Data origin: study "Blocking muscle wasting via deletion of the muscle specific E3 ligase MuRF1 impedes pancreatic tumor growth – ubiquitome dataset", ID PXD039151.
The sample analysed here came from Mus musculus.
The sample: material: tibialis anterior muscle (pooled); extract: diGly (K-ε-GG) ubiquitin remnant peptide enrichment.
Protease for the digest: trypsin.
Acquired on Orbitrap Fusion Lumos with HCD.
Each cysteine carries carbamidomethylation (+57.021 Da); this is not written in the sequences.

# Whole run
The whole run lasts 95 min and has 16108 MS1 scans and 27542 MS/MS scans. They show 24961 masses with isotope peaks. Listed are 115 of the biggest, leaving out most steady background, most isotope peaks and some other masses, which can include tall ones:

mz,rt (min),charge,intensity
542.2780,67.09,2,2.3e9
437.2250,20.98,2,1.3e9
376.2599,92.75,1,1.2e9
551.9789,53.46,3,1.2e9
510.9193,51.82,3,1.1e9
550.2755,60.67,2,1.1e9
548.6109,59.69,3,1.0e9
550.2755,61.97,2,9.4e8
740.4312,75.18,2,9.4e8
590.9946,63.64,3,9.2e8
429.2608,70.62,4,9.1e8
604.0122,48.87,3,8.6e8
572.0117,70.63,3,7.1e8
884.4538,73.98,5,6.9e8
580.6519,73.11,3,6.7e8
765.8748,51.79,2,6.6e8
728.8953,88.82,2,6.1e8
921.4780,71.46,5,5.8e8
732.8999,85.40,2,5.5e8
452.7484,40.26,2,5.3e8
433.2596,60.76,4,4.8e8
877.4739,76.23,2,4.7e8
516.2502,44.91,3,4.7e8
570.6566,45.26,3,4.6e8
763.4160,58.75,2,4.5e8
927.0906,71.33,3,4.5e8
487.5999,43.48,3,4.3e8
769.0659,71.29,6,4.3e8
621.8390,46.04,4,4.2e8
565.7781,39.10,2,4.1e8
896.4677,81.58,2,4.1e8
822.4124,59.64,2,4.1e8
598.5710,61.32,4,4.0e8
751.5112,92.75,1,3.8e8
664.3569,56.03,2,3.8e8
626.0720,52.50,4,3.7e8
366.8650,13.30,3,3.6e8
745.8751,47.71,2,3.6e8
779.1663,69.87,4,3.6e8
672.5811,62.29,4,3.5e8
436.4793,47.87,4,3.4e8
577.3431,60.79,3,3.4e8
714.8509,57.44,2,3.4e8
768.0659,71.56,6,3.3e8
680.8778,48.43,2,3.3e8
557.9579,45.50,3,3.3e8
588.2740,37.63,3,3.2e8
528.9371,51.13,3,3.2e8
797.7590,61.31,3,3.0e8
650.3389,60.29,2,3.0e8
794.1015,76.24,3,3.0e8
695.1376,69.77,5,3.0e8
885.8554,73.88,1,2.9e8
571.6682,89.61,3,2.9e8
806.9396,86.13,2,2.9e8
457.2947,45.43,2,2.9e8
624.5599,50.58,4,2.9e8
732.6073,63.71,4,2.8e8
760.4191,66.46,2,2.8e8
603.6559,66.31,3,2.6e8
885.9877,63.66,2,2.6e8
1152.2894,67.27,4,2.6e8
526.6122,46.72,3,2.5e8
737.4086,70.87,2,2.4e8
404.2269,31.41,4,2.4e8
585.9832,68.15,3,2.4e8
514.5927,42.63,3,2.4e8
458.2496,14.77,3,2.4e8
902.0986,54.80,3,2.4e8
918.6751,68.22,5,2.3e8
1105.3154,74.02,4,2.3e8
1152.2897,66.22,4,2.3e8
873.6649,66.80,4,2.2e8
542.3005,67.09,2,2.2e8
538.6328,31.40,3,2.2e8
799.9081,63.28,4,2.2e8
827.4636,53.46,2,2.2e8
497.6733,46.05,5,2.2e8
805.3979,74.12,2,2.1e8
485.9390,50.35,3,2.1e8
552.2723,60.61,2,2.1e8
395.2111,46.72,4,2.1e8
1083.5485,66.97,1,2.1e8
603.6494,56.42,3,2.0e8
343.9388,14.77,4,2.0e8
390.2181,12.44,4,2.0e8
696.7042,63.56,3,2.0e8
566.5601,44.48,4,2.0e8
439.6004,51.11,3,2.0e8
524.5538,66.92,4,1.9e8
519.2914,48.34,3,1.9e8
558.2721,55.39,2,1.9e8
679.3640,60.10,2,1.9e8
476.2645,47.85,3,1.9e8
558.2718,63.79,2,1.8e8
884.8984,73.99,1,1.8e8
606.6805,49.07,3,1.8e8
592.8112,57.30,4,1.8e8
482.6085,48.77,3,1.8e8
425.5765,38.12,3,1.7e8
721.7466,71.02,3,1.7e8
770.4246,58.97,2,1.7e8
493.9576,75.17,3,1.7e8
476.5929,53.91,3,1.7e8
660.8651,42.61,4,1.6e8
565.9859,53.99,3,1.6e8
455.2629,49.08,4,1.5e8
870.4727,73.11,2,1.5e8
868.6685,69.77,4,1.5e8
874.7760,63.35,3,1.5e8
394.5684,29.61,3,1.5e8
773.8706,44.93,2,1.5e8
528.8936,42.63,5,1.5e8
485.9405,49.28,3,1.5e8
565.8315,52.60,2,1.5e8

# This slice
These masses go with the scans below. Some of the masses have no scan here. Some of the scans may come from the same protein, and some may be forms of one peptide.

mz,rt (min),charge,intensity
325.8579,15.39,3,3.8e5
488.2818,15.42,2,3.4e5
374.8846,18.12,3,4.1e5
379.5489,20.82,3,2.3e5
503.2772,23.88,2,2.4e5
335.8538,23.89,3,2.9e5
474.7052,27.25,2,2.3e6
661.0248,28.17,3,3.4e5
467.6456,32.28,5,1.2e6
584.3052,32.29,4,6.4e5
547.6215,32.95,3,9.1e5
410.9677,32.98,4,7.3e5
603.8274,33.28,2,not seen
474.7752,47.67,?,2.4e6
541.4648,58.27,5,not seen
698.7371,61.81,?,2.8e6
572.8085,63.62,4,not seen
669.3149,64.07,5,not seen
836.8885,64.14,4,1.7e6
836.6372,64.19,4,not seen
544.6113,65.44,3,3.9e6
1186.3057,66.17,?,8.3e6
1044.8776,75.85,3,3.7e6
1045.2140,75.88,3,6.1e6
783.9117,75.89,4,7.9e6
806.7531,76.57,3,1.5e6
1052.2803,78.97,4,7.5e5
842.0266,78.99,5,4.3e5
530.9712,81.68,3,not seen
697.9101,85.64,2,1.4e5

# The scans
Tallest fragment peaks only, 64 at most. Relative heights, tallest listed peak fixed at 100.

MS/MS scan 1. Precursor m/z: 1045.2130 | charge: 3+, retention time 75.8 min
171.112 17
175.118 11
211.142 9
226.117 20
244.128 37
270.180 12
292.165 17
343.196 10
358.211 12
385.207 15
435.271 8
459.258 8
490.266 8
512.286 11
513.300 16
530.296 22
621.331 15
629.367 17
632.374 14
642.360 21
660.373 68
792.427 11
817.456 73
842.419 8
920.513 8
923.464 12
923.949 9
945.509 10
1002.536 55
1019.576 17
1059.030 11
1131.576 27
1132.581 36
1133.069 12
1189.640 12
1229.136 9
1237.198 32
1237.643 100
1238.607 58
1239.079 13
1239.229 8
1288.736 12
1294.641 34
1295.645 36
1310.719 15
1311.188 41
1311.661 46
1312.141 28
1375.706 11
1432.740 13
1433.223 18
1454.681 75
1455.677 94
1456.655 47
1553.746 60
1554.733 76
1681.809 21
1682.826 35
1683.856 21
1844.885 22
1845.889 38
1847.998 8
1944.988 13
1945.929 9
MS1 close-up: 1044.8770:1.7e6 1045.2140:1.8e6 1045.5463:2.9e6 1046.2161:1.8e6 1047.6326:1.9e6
Peptide call: GLVDKFPLFTAVYKVCYEGQPVGEFIR picked at isotope +1
Certainty: 99%
From: Glycerol-3-phosphate dehydrogenase [NAD(+)], cytoplasmic (Gpd1, P13707)
Fragment assignments: y1 at 175.118 | y3 at 435.271 | y5 at 621.331 | y7 at 817.456 | y8 at 945.509 | y9 at 1002.536 | y10 at 1131.576 | y11 at 1294.641 | y12 at 1454.681 | y13 at 1553.746 | y14 at 1681.809 | y15 at 1844.885 | b2 at 171.112 | b3 at 270.180 | b4 at 385.207 | b5 at 513.300 | b6 at 660.373 | b11 at 1189.640 | b12 at 1288.736 | b6-H2O at 642.360 | a6 at 632.374 | int VDK at 343.196 | int FPL at 358.211 | int PLFT at 459.258 | int VDKF at 490.266 | int PLFTA at 530.296 | int PLFTAV at 629.367 | y10 iso1 at 1132.581 | y11 iso1 at 1295.645 | y12 iso1 at 1455.677 | y14 iso1 at 1682.826 | y15 iso1 at 1845.889

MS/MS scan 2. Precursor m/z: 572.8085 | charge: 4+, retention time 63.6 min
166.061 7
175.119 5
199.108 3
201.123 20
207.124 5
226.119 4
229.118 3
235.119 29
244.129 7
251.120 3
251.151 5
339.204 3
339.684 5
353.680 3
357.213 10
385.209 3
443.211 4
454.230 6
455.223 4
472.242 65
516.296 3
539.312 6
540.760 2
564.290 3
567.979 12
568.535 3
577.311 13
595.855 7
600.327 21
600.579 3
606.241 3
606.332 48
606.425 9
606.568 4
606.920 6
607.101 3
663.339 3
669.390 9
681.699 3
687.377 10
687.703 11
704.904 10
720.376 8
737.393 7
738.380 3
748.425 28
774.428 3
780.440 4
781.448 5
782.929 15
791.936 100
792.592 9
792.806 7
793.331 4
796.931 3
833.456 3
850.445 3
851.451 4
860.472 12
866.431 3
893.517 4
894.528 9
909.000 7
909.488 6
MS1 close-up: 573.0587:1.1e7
Peptide call: DLKDPHSSAFLNLIGYVSRR
Certainty: 99%
From: Biliverdin reductase A (Blvra, Q9CY64)
Fragment assignments: y1 at 175.119 | y6 at 737.393 | y9++ at 539.312 | y10++ at 595.855 | y11++ at 669.390 | y12++ at 704.904 | y13++ at 748.425 | y14++ at 791.936 | y15++ at 860.472 | y16++ at 909.000 | y16+++ at 606.332 | y18+++ at 687.377 | b2 at 229.118 | b3 at 357.213 | b4 at 472.242 | b6++ at 353.680 | b12++ at 663.339 | y6-NH3 at 720.376 | y7-NH3 at 833.456 | y14-H2O++ at 782.929 | y15-H2O++ at 851.451 | b3-H2O at 339.204 | b4-H2O at 454.230 | b4-NH3 at 455.223 | b10-H2O++ at 540.760 | a2 at 201.123 | int PH-CO at 207.124 | int PH at 235.119 | int KD at 244.129

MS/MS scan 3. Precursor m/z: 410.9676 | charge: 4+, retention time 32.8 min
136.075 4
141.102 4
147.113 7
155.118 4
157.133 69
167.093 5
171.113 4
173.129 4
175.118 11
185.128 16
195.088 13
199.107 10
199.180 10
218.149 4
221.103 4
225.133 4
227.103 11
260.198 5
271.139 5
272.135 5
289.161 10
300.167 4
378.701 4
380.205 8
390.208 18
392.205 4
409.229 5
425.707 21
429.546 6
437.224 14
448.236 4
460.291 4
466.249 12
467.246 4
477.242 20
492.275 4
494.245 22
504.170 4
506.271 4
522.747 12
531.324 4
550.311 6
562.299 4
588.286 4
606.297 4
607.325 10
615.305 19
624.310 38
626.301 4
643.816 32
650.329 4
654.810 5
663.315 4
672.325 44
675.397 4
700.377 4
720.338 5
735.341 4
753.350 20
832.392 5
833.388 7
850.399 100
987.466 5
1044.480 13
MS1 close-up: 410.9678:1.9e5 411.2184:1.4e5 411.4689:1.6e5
Peptide call: ALIGK(gg)GHPEFSTNR
Certainty: 99%
From: Ubiquitin carboxyl-terminal hydrolase 5 (Usp5, P56399)
Fragment assignments: y1 at 175.118 | y2 at 289.161 | y3 at 390.208 | y4 at 477.242 | y5 at 624.310 | y6 at 753.350 | y7 at 850.399 | y7++ at 425.707 | y8 at 987.466 | y9 at 1044.480 | y9++ at 522.747 | y10++ at 643.816 | y10+++ at 429.546 | y11++ at 672.325 | b2 at 185.128 | y2-NH3 at 272.135 | y5-H2O at 606.297 | y6-H2O at 735.341 | y7-H2O at 832.392 | y7-NH3 at 833.388 | y11-H2O++ at 663.315 | a2 at 157.133 | int GH-CO at 167.093 | int IG at 171.113 | int GH at 195.088 | int PE-CO at 199.107 | int PE at 227.103 | int GK(gg) at 300.167 | int K(gg)GH at 437.224 | int GK(gg)GH at 494.245

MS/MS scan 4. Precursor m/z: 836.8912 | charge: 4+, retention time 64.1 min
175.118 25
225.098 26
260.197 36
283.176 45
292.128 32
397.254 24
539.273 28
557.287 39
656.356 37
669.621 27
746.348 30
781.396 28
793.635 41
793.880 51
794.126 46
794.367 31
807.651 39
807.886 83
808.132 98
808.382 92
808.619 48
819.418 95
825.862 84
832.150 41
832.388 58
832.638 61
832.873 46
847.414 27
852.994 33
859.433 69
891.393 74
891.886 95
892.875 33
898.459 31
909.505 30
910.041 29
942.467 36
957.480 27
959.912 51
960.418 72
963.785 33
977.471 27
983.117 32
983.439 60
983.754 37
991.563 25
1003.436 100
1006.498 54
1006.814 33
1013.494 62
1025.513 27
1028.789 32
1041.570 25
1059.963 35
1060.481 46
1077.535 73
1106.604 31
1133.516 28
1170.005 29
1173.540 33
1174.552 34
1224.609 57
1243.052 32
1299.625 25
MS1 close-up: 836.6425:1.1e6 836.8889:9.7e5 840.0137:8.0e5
Peptide call: DGPGKYQLFAFISHMGTSTMCGHYVCHIK picked at isotope +2
Certainty: 99%
From: Ubiquitin carboxyl-terminal hydrolase 5 (Usp5, P56399)
Fragment assignments: y2 at 260.197 | y3 at 397.254 | y4 at 557.287 | y5 at 656.356 | y6 at 819.418 | y8 at 1013.494 | y9 at 1173.540 | y14++ at 825.862 | y15++ at 891.393 | y16++ at 959.912 | y17++ at 1003.436 | y18++ at 1059.963 | y19++ at 1133.516 | b7 at 746.348 | b8 at 859.433 | b9 at 1006.498 | b10 at 1077.535 | b10++ at 539.273 | b11 at 1224.609 | b14++ at 781.396 | int PGK at 283.176 | y16++ iso1 at 960.418 | y9 iso1 at 1174.552

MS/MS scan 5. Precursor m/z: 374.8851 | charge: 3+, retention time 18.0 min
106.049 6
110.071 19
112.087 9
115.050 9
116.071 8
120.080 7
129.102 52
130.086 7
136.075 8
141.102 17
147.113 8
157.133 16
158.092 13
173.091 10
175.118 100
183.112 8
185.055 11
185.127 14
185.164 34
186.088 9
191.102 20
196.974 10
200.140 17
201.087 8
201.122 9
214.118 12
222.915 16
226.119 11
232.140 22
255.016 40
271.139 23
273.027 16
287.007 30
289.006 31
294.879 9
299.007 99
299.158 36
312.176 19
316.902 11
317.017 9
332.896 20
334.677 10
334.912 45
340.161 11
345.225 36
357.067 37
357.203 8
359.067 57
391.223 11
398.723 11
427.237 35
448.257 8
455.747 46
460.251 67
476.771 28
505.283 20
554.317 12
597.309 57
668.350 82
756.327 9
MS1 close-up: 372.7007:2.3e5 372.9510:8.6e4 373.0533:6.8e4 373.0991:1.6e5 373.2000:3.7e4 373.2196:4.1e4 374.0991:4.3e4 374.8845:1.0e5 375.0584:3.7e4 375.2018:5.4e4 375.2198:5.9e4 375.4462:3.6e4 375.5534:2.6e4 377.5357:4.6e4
Peptide call: IVK(gg)AHGLDR
Certainty: 99%
From: Cytosolic 5'-nucleotidase 1A (Nt5c1a, A3KFX0)
Fragment assignments: y1 at 175.118 | y4 at 460.251 | y5 at 597.309 | y5++ at 299.158 | y6 at 668.350 | y6++ at 334.677 | y7++ at 455.747 | y8++ at 505.283 | y1-NH3 at 158.092 | a2 at 185.164 | H immonium at 110.071 | R-NH3 immonium at 112.087

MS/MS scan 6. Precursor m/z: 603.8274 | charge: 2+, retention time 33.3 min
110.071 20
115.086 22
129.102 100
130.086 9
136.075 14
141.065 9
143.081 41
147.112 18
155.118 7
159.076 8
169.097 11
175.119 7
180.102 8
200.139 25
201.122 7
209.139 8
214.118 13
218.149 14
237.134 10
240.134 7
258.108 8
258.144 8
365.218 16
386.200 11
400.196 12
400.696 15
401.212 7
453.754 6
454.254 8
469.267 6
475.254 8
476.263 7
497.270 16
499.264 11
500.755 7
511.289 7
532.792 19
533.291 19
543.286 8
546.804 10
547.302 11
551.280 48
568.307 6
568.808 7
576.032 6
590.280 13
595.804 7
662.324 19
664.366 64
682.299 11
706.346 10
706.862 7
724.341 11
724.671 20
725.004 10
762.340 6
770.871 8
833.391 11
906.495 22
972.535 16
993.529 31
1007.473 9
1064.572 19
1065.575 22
Peptide call: AAASK(gg)LGEFAK
Certainty: 99%
From: Serine/threonine-protein phosphatase 2A 65 kDa regulatory subunit A alpha isoform (Ppp2r1a, Q76MZ3) (or a close relative)
Fragment assignments: y1 at 147.112 | y2 at 218.149 | y3 at 365.218 | y5 at 551.280 | y6 at 664.366 | y7 at 906.495 | y7++ at 453.754 | y8 at 993.529 | y8++ at 497.270 | y9 at 1064.572 | y9++ at 532.792 | y10++ at 568.307 | b2 at 143.081 | b3 at 214.118 | b5 at 543.286 | y1-H2O at 129.102 | y1-NH3 at 130.086 | y2-H2O at 200.139 | y2-NH3 at 201.122 | a2 at 115.086 | int ASK(gg) at 401.212 | y9++ iso1 at 533.291 | y10++ iso1 at 568.808 | y9 iso1 at 1065.575

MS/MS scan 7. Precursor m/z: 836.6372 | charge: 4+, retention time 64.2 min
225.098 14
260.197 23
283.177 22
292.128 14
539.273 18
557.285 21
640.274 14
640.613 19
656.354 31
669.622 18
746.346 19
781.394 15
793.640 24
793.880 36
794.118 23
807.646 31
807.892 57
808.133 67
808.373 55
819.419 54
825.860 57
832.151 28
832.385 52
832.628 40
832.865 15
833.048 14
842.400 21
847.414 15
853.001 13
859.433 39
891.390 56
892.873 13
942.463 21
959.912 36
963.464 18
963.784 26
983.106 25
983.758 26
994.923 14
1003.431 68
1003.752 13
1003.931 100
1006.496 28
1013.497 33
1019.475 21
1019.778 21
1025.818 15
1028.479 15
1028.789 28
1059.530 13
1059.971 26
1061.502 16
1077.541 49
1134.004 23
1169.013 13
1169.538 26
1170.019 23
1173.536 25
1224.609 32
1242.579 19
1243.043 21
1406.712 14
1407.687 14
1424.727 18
Peptide call: DGPGKYQLFAFISHMGTSTMCGHYVCHIK picked at isotope +1
Certainty: 99%
From: Ubiquitin carboxyl-terminal hydrolase 5 (Usp5, P56399)
Fragment assignments: y2 at 260.197 | y4 at 557.285 | y5 at 656.354 | y6 at 819.419 | y8 at 1013.497 | y9 at 1173.536 | y14++ at 825.860 | y15++ at 891.390 | y16++ at 959.912 | y16+++ at 640.274 | y17++ at 1003.431 | y18++ at 1059.971 | y20++ at 1169.013 | b7 at 746.346 | b8 at 859.433 | b9 at 1006.496 | b10 at 1077.541 | b10++ at 539.273 | b11 at 1224.609 | b13 at 1424.727 | b14++ at 781.394 | y17-NH3++ at 994.923 | b8-NH3 at 842.400 | b10-H2O at 1059.530 | b13-H2O at 1406.712 | b13-NH3 at 1407.687 | int SH at 225.098 | int PGK at 283.177 | int YQ at 292.128 | y16+++ iso1 at 640.613 | y17++ iso1 at 1003.931

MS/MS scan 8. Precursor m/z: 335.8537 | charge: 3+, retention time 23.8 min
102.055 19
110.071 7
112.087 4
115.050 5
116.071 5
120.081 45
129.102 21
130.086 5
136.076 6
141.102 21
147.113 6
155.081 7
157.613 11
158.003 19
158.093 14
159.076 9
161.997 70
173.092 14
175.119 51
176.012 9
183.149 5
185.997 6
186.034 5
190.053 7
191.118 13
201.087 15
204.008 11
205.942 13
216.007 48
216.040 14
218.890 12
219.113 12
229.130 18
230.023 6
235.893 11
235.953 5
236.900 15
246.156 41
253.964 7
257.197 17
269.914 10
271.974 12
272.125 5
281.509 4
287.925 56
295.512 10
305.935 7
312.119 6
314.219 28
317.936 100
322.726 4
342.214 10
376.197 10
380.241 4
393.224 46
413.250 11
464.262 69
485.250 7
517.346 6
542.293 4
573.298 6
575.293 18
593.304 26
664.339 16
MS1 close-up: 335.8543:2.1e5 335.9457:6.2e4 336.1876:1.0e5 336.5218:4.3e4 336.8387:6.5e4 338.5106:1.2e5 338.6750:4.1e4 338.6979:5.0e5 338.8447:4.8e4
Peptide call: K(gg)VAEAFAR
Certainty: 99%
From: Glycerol-3-phosphate dehydrogenase [NAD(+)], cytoplasmic (Gpd1, P13707)
Fragment assignments: y1 at 175.119 | y2 at 246.156 | y3 at 393.224 | y4 at 464.262 | y5 at 593.304 | y6 at 664.339 | b2 at 342.214 | b3 at 413.250 | b4 at 542.293 | y1-NH3 at 158.093 | y2-NH3 at 229.130 | y3-NH3 at 376.197 | y5-H2O at 575.293 | a2 at 314.219 | int AEA at 272.125 | E immonium at 102.055 | R-NH3 immonium at 112.087 | F immonium at 120.081

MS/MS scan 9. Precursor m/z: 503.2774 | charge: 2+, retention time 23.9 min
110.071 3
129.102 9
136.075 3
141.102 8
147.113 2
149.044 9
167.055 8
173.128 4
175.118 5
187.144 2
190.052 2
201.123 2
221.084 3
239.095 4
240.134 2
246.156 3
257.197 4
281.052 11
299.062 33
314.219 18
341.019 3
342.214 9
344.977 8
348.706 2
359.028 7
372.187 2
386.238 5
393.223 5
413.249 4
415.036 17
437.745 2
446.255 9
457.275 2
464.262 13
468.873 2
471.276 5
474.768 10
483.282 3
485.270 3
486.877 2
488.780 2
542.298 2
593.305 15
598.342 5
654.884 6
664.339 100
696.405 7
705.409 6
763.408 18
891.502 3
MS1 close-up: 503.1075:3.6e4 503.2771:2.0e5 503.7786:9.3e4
Same neutral mass as scan 8, in a different charge state and at about the same time. Recurring here: scan 8's b3, b4, y1, y2, y3, y4, y5 and y6.
Peptide call: K(gg)VAEAFAR
Certainty: 99%
From: Glycerol-3-phosphate dehydrogenase [NAD(+)], cytoplasmic (Gpd1, P13707)
Fragment assignments: y1 at 175.118 | y2 at 246.156 | y3 at 393.223 | y4 at 464.262 | y5 at 593.305 | y6 at 664.339 | y7 at 763.408 | b2 at 342.214 | b3 at 413.249 | b4 at 542.298 | b6-NH3++ at 372.187 | a2 at 314.219

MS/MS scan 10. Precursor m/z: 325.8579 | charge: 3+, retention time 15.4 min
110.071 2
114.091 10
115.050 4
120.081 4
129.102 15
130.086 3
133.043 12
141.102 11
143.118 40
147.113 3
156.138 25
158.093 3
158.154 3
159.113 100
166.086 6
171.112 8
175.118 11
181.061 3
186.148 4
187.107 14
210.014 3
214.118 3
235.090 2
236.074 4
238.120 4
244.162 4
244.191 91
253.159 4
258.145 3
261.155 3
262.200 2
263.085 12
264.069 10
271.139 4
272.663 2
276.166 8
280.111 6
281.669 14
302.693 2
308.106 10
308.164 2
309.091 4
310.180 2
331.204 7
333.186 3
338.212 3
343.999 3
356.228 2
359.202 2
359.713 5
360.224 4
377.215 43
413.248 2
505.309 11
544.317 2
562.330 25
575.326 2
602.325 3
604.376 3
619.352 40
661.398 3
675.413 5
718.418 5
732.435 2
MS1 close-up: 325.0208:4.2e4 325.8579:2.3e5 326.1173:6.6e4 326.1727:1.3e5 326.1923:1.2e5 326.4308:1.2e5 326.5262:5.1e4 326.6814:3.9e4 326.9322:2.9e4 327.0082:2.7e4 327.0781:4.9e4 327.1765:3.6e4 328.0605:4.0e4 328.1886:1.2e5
Peptide call: SVAVK(gg)TTR
Certainty: 99%
From: Ubiquitin carboxyl-terminal hydrolase 5 (Usp5, P56399)
Fragment assignments: y1 at 175.118 | y2 at 276.166 | y3 at 377.215 | y4 at 619.352 | y4++ at 310.180 | y5 at 718.418 | y5++ at 359.713 | b2 at 187.107 | b3 at 258.145 | y1-NH3 at 158.093 | y3-H2O at 359.202 | y4-NH3 at 602.325 | a2 at 159.113 | int AVK(gg) at 413.248

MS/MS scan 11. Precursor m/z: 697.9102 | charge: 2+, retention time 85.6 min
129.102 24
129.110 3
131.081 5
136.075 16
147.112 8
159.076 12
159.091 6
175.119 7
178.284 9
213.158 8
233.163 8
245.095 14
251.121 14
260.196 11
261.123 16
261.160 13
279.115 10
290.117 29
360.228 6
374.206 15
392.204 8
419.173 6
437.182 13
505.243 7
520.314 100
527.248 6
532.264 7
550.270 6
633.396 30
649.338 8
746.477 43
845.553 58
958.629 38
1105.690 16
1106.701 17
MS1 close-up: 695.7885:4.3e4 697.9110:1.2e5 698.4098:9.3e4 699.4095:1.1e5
Peptide call: SAMFLVLLPYLK
Certainty: 99%
From: Peroxisome assembly protein 12 (Pex12, Q8VC48)
Fragment assignments: y1 at 147.112 | y2 at 260.196 | y4 at 520.314 | y5 at 633.396 | y6 at 746.477 | y7 at 845.553 | y8 at 958.629 | y9 at 1105.690 | b2 at 159.076 | b3 at 290.117 | b4 at 437.182 | b5 at 550.270 | b6 at 649.338 | y1-H2O at 129.102 | b4-H2O at 419.173 | b5-H2O at 532.264 | a2 at 131.081 | int LV at 213.158 | int FL-CO at 233.163 | int MF-CO at 251.121 | int PY at 261.123 | int FL at 261.160 | int MF at 279.115 | int FLV at 360.228 | int LPY at 374.206 | Y immonium at 136.075 | y9 iso1 at 1106.701

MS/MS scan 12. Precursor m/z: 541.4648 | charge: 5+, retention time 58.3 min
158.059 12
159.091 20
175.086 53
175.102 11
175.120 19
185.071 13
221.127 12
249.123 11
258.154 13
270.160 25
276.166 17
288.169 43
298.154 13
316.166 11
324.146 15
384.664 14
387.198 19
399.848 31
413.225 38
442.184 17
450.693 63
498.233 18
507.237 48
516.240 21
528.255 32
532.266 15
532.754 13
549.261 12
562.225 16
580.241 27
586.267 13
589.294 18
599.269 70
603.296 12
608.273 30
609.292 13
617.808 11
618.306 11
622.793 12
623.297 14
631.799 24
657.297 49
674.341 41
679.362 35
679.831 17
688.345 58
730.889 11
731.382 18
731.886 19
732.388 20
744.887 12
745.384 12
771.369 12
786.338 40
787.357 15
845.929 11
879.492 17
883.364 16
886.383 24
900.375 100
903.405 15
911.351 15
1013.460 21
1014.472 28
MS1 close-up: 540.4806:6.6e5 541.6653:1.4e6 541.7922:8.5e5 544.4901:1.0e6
Peptide call: LNFLESK(gg)FSLHEMLNEM(ox)SEFK
Certainty: 60%
Also possible: other 40%
From: AMP deaminase 3 (Ampd3, O08739), if the peptide is right
Fragment assignments: y5 at 657.297 | y6 at 786.338 | y7 at 900.375 | y7++ at 450.693 | y8 at 1013.460 | y8++ at 507.237 | b13++ at 845.929 | y6-H2O++ at 384.664 | y7-NH3 at 883.364 | y7-NH3++ at 442.184 | y8-H2O++ at 498.233

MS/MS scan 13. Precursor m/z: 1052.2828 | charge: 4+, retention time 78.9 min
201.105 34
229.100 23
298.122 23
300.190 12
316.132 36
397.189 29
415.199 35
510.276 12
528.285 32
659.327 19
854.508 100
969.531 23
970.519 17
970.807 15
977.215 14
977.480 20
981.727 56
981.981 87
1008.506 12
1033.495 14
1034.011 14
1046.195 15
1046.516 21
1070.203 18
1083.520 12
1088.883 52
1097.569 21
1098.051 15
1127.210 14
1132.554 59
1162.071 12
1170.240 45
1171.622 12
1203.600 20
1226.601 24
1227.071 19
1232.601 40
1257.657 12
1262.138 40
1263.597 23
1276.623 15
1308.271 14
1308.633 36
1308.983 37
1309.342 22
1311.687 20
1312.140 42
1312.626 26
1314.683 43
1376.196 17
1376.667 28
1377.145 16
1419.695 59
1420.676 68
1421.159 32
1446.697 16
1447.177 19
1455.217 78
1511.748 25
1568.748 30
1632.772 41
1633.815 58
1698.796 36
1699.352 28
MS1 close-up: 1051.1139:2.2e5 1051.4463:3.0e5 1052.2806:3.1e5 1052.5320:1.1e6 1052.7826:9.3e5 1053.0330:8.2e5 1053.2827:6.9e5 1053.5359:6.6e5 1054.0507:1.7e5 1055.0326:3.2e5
Peptide call: LGIPMSVLMGANIASEVAEEKFCETTIGCKDPAQGQLLK
Certainty: 90%
From: Glycerol-3-phosphate dehydrogenase [NAD(+)], cytoplasmic (Gpd1, P13707)
Fragment assignments: y8 at 854.508 | y9 at 969.531 | y11 at 1257.657 | y12 at 1314.683 | y14+++ at 510.276 | y18++ at 1033.495 | y19++ at 1097.569 | y20++ at 1162.071 | y21++ at 1226.601 | y22++ at 1262.138 | y24++ at 1376.196 | y25++ at 1419.695 | y26++ at 1455.217 | y27++ at 1511.748 | y28++ at 1568.748 | y28+++ at 1046.195 | y30++ at 1632.772 | y30+++ at 1088.883 | y31+++ at 1132.554 | y32+++ at 1170.240 | b27++ at 1446.697 | int PMS-H2O at 298.122 | int SVL at 300.190 | int PMS at 316.132 | int PMSV at 415.199 | int PMSVL at 528.285 | int PMSVLM at 659.327

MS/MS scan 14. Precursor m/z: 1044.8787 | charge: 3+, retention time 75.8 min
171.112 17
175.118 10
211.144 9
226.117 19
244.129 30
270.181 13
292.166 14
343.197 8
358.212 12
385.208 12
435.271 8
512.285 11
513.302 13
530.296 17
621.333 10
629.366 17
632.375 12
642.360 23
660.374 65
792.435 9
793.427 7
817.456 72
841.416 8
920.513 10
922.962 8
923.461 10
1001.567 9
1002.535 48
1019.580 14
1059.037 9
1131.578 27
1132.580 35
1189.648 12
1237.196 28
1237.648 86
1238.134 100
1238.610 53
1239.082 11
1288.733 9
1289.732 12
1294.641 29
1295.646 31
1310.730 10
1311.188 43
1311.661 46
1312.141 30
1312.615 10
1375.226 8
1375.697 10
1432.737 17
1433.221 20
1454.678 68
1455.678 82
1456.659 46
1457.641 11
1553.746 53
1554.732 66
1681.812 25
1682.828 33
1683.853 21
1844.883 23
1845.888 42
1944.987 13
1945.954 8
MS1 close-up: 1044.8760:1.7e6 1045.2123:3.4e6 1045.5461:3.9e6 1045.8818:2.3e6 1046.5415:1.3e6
Peptide call: GLVDKFPLFTAVYKVCYEGQPVGEFIR
Certainty: 99%
From: Glycerol-3-phosphate dehydrogenase [NAD(+)], cytoplasmic (Gpd1, P13707)
Fragment assignments: y1 at 175.118 | y3 at 435.271 | y5 at 621.333 | y7 at 817.456 | y9 at 1002.535 | y10 at 1131.578 | y11 at 1294.641 | y12 at 1454.678 | y13 at 1553.746 | y14 at 1681.812 | y14++ at 841.416 | y15 at 1844.883 | y15++ at 922.962 | b2 at 171.112 | b3 at 270.181 | b4 at 385.208 | b5 at 513.302 | b6 at 660.374 | b11 at 1189.648 | b12 at 1288.733 | b6-H2O at 642.360 | a6 at 632.375 | int VDK at 343.197 | int FPL at 358.212 | int PLFTA at 530.296 | int PLFTAV at 629.366 | y15++ iso1 at 923.461 | y10 iso1 at 1132.580 | b12 iso1 at 1289.732 | y11 iso1 at 1295.646 | y12 iso1 at 1455.678 | y14 iso1 at 1682.828 | y15 iso1 at 1845.888

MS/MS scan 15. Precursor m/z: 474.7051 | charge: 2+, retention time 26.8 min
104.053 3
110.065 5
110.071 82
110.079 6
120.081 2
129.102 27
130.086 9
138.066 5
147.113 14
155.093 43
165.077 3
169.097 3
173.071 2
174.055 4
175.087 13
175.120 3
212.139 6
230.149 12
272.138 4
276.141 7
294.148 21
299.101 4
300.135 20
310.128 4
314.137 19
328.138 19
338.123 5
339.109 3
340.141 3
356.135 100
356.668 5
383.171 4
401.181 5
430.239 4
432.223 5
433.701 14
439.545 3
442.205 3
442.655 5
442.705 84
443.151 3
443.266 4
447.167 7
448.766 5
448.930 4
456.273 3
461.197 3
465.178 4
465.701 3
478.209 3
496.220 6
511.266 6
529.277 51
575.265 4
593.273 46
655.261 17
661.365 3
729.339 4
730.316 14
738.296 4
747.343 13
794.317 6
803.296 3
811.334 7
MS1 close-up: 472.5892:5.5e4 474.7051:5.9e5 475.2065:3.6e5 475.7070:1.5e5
Peptide call: no confident match

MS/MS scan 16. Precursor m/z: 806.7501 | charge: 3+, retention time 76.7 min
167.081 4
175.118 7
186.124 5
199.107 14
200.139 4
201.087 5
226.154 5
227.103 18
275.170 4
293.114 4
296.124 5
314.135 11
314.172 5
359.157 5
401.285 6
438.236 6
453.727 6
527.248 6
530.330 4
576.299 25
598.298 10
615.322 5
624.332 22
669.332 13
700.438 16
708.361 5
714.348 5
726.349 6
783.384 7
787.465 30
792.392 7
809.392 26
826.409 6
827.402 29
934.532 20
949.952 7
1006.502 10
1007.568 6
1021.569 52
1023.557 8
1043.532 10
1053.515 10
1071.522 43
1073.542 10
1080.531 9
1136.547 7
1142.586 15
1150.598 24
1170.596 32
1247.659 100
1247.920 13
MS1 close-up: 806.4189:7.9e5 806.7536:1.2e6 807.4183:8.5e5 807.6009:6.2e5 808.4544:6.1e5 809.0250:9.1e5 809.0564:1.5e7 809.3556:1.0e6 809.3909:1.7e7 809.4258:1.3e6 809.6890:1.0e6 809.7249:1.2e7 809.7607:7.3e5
Peptide call: no peptide assigned

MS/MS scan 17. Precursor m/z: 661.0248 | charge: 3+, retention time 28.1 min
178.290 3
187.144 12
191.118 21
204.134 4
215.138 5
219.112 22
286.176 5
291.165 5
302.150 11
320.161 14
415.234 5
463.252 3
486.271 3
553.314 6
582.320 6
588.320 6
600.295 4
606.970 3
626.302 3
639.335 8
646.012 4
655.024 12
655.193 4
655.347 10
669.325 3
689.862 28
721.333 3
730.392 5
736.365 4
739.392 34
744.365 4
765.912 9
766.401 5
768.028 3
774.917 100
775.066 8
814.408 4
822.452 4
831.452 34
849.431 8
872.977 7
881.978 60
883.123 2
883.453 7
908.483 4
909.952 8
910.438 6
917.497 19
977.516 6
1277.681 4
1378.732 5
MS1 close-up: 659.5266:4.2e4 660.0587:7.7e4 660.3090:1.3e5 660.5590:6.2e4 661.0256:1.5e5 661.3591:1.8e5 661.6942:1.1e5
Peptide call: unknown

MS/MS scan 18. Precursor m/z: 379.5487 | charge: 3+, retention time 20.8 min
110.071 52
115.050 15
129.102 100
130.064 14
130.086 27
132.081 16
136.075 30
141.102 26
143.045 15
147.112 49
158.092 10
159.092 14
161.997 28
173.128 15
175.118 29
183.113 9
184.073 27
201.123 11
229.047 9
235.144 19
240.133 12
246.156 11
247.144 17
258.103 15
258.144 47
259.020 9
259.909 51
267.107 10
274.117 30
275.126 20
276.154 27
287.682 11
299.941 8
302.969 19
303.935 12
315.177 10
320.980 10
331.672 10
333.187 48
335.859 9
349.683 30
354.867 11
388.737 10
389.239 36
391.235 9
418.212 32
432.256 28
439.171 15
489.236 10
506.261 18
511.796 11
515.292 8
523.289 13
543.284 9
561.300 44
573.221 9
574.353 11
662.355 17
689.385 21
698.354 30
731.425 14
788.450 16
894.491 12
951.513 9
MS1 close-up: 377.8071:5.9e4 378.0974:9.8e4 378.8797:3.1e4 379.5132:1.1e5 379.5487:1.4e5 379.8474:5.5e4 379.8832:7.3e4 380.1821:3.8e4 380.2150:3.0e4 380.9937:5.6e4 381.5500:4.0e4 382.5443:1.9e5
Peptide call: KYVDK(gg)LEK
Certainty: 98%
From: Ubiquitin carboxyl-terminal hydrolase 5 (Usp5, P56399)
Fragment assignments: y1 at 147.112 | y2 at 276.154 | y3 at 389.239 | b3 at 391.235 | b4 at 506.261 | y1-H2O at 129.102 | y1-NH3 at 130.086 | y2-H2O at 258.144 | b4-NH3 at 489.236 | Y immonium at 136.075
Looks chimeric with: DWHHEVSAR (3+, m/z 379.51): y1 at 175.118 | y2 at 246.156 | y3 at 333.187 | y4 at 432.256 | b3 at 439.171 | y5 at 561.300 | y6 at 698.354

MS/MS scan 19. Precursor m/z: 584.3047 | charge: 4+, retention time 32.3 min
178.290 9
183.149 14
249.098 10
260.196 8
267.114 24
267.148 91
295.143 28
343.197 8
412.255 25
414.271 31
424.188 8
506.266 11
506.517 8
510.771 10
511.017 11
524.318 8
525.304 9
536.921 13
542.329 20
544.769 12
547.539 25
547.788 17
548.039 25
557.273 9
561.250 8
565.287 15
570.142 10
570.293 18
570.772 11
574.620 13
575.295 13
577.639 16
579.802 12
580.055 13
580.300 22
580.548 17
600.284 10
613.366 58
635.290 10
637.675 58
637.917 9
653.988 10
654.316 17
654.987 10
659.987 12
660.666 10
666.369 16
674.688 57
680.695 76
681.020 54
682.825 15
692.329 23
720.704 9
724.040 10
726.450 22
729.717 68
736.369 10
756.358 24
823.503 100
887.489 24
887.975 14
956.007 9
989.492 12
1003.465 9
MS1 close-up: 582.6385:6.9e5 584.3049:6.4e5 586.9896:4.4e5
Peptide call: FFEHEK(gg)AHENKPLAQGPLK
Certainty: 85%
Also possible: FFEHEKAHENK(gg)PLAQGPLK 15%
From: Cytosolic 5'-nucleotidase 1A (Nt5c1a, A3KFX0)
Fragment assignments (best match): y2 at 260.196 | y4 at 414.271 | y5 at 542.329 | y6 at 613.366 | y7 at 726.450 | y8 at 823.503 | y8++ at 412.255 | y12++ at 666.369 | y15++ at 887.489 | y16++ at 956.007 | y16+++ at 637.675 | y17+++ at 680.695 | y17++++ at 510.771 | y18+++ at 729.717 | y18++++ at 547.539 | b2 at 295.143 | b3 at 424.188 | b4 at 561.250 | b7 at 1003.465 | b8++ at 570.772 | b9++ at 635.290 | b11++ at 756.358 | b12+++ at 536.921 | b13+++ at 574.620 | b16++ at 989.492 | b16+++ at 659.987 | b17+++ at 692.329 | y5-NH3 at 525.304 | a2 at 267.148 | precursor-H2O++++ at 579.802 | precursor-NH3++++ at 580.055 | y17++++ iso1 at 511.017 | y18++++ iso1 at 547.788 | y18++++ iso2 at 548.039

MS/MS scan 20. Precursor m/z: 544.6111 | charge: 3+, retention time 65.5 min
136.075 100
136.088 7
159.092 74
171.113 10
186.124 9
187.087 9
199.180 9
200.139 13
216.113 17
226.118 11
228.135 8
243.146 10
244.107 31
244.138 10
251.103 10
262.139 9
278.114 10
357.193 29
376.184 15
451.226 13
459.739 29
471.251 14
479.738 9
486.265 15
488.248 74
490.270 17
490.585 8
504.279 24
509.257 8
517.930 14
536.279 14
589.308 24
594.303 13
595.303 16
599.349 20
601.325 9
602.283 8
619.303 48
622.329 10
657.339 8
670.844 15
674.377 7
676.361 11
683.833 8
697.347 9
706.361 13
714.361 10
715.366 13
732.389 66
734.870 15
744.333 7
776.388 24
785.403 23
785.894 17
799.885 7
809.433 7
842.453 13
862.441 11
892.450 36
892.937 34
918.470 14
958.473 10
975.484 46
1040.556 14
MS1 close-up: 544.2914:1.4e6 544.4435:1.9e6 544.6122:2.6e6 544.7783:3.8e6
Peptide call: unknown

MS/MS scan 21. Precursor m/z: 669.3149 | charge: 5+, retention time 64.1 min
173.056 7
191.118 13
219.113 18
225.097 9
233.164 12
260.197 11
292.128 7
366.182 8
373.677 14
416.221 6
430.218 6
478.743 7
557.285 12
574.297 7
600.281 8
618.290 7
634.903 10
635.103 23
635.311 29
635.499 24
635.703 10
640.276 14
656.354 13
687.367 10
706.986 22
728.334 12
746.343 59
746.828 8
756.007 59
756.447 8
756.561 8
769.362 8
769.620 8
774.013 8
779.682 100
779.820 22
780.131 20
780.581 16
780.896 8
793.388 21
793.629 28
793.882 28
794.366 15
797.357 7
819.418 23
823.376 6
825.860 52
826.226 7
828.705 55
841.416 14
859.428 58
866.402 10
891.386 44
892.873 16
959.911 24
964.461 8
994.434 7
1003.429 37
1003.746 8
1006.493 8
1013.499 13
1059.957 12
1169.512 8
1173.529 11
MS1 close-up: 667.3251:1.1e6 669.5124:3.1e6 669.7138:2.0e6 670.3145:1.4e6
Peptide call: DGPGKYQLFAFISHMGTSTMCGHYVCHIK
Certainty: 99%
From: Ubiquitin carboxyl-terminal hydrolase 5 (Usp5, P56399)
Fragment assignments: y2 at 260.197 | y4 at 557.285 | y5 at 656.354 | y6 at 819.418 | y7++ at 478.743 | y8 at 1013.499 | y9 at 1173.529 | y12++ at 746.828 | y13++ at 797.357 | y14++ at 825.860 | y15++ at 891.386 | y16++ at 959.911 | y16+++ at 640.276 | y17++ at 1003.429 | y18++ at 1059.957 | y18+++ at 706.986 | y19+++ at 756.007 | y20+++ at 779.682 | y21+++ at 828.705 | y22+++ at 866.402 | y27^5 at 634.903 | b2 at 173.056 | b6 at 618.290 | b7 at 746.343 | b7++ at 373.677 | b8 at 859.428 | b8++ at 430.218 | b9 at 1006.493 | y17-H2O++ at 994.434 | b5-H2O++ at 219.113 | b6-H2O at 600.281 | b7-H2O at 728.334 | b8-H2O at 841.416 | int SH at 225.097 | int YQ at 292.128 | int FAF at 366.182 | int PGKYQ at 574.297 | y27^5 iso1 at 635.103

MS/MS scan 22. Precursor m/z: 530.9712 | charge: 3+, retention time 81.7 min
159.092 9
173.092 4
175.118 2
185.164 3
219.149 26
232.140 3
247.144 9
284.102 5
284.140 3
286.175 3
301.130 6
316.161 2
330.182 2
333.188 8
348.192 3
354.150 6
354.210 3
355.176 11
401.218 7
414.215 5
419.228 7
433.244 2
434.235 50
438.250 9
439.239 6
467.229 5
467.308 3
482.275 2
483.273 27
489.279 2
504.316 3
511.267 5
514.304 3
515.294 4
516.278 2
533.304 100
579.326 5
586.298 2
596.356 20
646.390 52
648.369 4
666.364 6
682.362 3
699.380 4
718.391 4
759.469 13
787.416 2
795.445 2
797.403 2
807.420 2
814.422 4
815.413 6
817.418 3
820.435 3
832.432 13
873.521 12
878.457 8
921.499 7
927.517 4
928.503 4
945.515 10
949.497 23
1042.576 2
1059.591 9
Peptide call: FVTAIWNLLVTTGR
Certainty: 99%
From: Exportin-2 (Cse1l, Q9ERK4)
Fragment assignments: y1 at 175.118 | y2 at 232.140 | y3 at 333.188 | y4 at 434.235 | y5 at 533.304 | y6 at 646.390 | y7 at 759.469 | y8 at 873.521 | y9 at 1059.591 | b2 at 247.144 | b3 at 348.192 | b4 at 419.228 | b6 at 718.391 | b7 at 832.432 | b8 at 945.515 | y3-NH3 at 316.161 | y5-H2O at 515.294 | y5-NH3 at 516.278 | y9-NH3 at 1042.576 | b3-H2O at 330.182 | b4-H2O at 401.218 | b5-H2O at 514.304 | b7-H2O at 814.422 | b7-NH3 at 815.413 | b8-H2O at 927.517 | a2 at 219.149 | int TA at 173.092 | int TAI at 286.175 | int WN at 301.130 | int IWN at 414.215 | W immonium at 159.092

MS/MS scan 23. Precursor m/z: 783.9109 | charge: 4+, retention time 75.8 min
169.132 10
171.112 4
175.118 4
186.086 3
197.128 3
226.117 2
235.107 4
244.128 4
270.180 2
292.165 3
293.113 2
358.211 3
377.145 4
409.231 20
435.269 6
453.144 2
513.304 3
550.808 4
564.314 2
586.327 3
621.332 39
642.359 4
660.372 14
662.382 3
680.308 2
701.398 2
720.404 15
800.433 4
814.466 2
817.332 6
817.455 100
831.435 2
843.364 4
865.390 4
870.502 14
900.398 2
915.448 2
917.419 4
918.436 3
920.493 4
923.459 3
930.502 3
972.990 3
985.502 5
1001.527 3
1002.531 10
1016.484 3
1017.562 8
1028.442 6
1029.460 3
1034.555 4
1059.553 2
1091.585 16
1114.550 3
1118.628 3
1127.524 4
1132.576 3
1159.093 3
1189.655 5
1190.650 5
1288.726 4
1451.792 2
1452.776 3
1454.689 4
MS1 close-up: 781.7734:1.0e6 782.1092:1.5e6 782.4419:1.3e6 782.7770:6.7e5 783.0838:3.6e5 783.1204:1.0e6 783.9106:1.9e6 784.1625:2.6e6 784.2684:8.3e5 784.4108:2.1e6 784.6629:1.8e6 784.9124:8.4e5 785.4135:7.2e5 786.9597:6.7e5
Same neutral mass as scan 14, in a different charge state and at about the same time. The peaks in common include scan 14's b11, b12, y1, y3, y5, y7, y9 and y12.
Peptide call: GLVDKFPLFTAVYKVCYEGQPVGEFIR
Certainty: 99%
From: Glycerol-3-phosphate dehydrogenase [NAD(+)], cytoplasmic (Gpd1, P13707)
Fragment assignments: y1 at 175.118 | y3 at 435.269 | y4 at 564.314 | y5 at 621.332 | y6 at 720.404 | y7 at 817.455 | y7++ at 409.231 | y9 at 1002.531 | y12 at 1454.689 | b2 at 171.112 | b3 at 270.180 | b5 at 513.304 | b6 at 660.372 | b8 at 870.502 | b9 at 1017.562 | b10 at 1118.628 | b11 at 1189.655 | b12 at 1288.726 | b13 at 1451.792 | b17++ at 1001.527 | y7-NH3 at 800.433 | y9-NH3 at 985.502 | y10-NH3 at 1114.550 | b6-H2O at 642.359 | b10-H2O++ at 550.808 | b11-H2O++ at 586.327 | int PV-CO at 169.132 | int GQ at 186.086 | int PV at 197.128 | int QP at 226.117 | int DK at 244.128 | int YK at 292.165 | int YE at 293.113 | int FPL at 358.211 | int CYE at 453.144
Looks chimeric with: DFNVGGYIQAVLDR (2+, m/z 783.90): b3 at 377.145 | y9 at 1034.555 | y10 at 1091.585 | y11 at 1190.650

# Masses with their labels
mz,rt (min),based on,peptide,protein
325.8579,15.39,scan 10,SVAVK(gg)TTR,Usp5
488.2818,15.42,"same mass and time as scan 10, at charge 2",SVAVK(gg)TTR,Usp5
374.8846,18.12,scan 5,IVK(gg)AHGLDR,Nt5c1a
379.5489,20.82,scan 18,KYVDK(gg)LEK,Usp5
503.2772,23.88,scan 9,K(gg)VAEAFAR,Gpd1
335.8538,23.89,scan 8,K(gg)VAEAFAR,Gpd1
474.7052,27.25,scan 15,no label,-
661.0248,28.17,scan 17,no label,-
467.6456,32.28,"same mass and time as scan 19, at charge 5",FFEHEK(gg)AHENKPLAQGPLK (site uncertain),Nt5c1a
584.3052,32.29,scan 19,FFEHEK(gg)AHENKPLAQGPLK (site uncertain),Nt5c1a
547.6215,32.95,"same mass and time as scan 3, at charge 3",ALIGK(gg)GHPEFSTNR,Usp5
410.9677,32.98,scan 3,ALIGK(gg)GHPEFSTNR,Usp5
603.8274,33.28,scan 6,AAASK(gg)LGEFAK,Ppp2r1a (or a close relative)
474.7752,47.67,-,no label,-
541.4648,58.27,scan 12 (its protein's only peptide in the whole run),LNFLESK(gg)FSLHEMLNEM(ox)SEFK (uncertain),"Ampd3, if the peptide is right (rests on one peptide)"
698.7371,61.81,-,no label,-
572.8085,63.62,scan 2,DLKDPHSSAFLNLIGYVSRR,Blvra
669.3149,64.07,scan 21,DGPGKYQLFAFISHMGTSTMCGHYVCHIK,Usp5
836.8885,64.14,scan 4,DGPGKYQLFAFISHMGTSTMCGHYVCHIK picked at isotope +2,Usp5
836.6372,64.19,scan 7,DGPGKYQLFAFISHMGTSTMCGHYVCHIK picked at isotope +1,Usp5
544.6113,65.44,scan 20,no label,-
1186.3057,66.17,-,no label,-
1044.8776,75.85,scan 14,GLVDKFPLFTAVYKVCYEGQPVGEFIR,Gpd1
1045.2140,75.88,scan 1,GLVDKFPLFTAVYKVCYEGQPVGEFIR picked at isotope +1,Gpd1
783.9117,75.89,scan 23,GLVDKFPLFTAVYKVCYEGQPVGEFIR,Gpd1
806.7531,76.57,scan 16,no label,-
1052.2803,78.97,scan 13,LGIPMSVLMGANIASEVAEEKFCETTIGCKDPAQGQLLK,Gpd1
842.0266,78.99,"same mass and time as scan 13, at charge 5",LGIPMSVLMGANIASEVAEEKFCETTIGCKDPAQGQLLK,Gpd1
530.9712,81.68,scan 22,FVTAIWNLLVTTGR,Cse1l
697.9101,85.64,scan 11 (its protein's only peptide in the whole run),SAMFLVLLPYLK,Pex12 (rests on one peptide)

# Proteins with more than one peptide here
- Scans 1, 8, 9, 13, 14 and 23: 3 peptides of Glycerol-3-phosphate dehydrogenase [NAD(+)], cytoplasmic (Gpd1, P13707). These scans cover residues 140-178, 272-279 and 314-340 of its 349 residues.
- Scans 3, 4, 7, 10, 18 and 21: 4 peptides of Ubiquitin carboxyl-terminal hydrolase 5 (Usp5, P56399). These scans cover residues 353-360, 419-432, 554-561 and 796-824 of its 858 residues.
- Scans 5 and 19: 2 peptides of Cytosolic 5'-nucleotidase 1A (Nt5c1a, A3KFX0). These scans cover residues 221-248 of its 365 residues.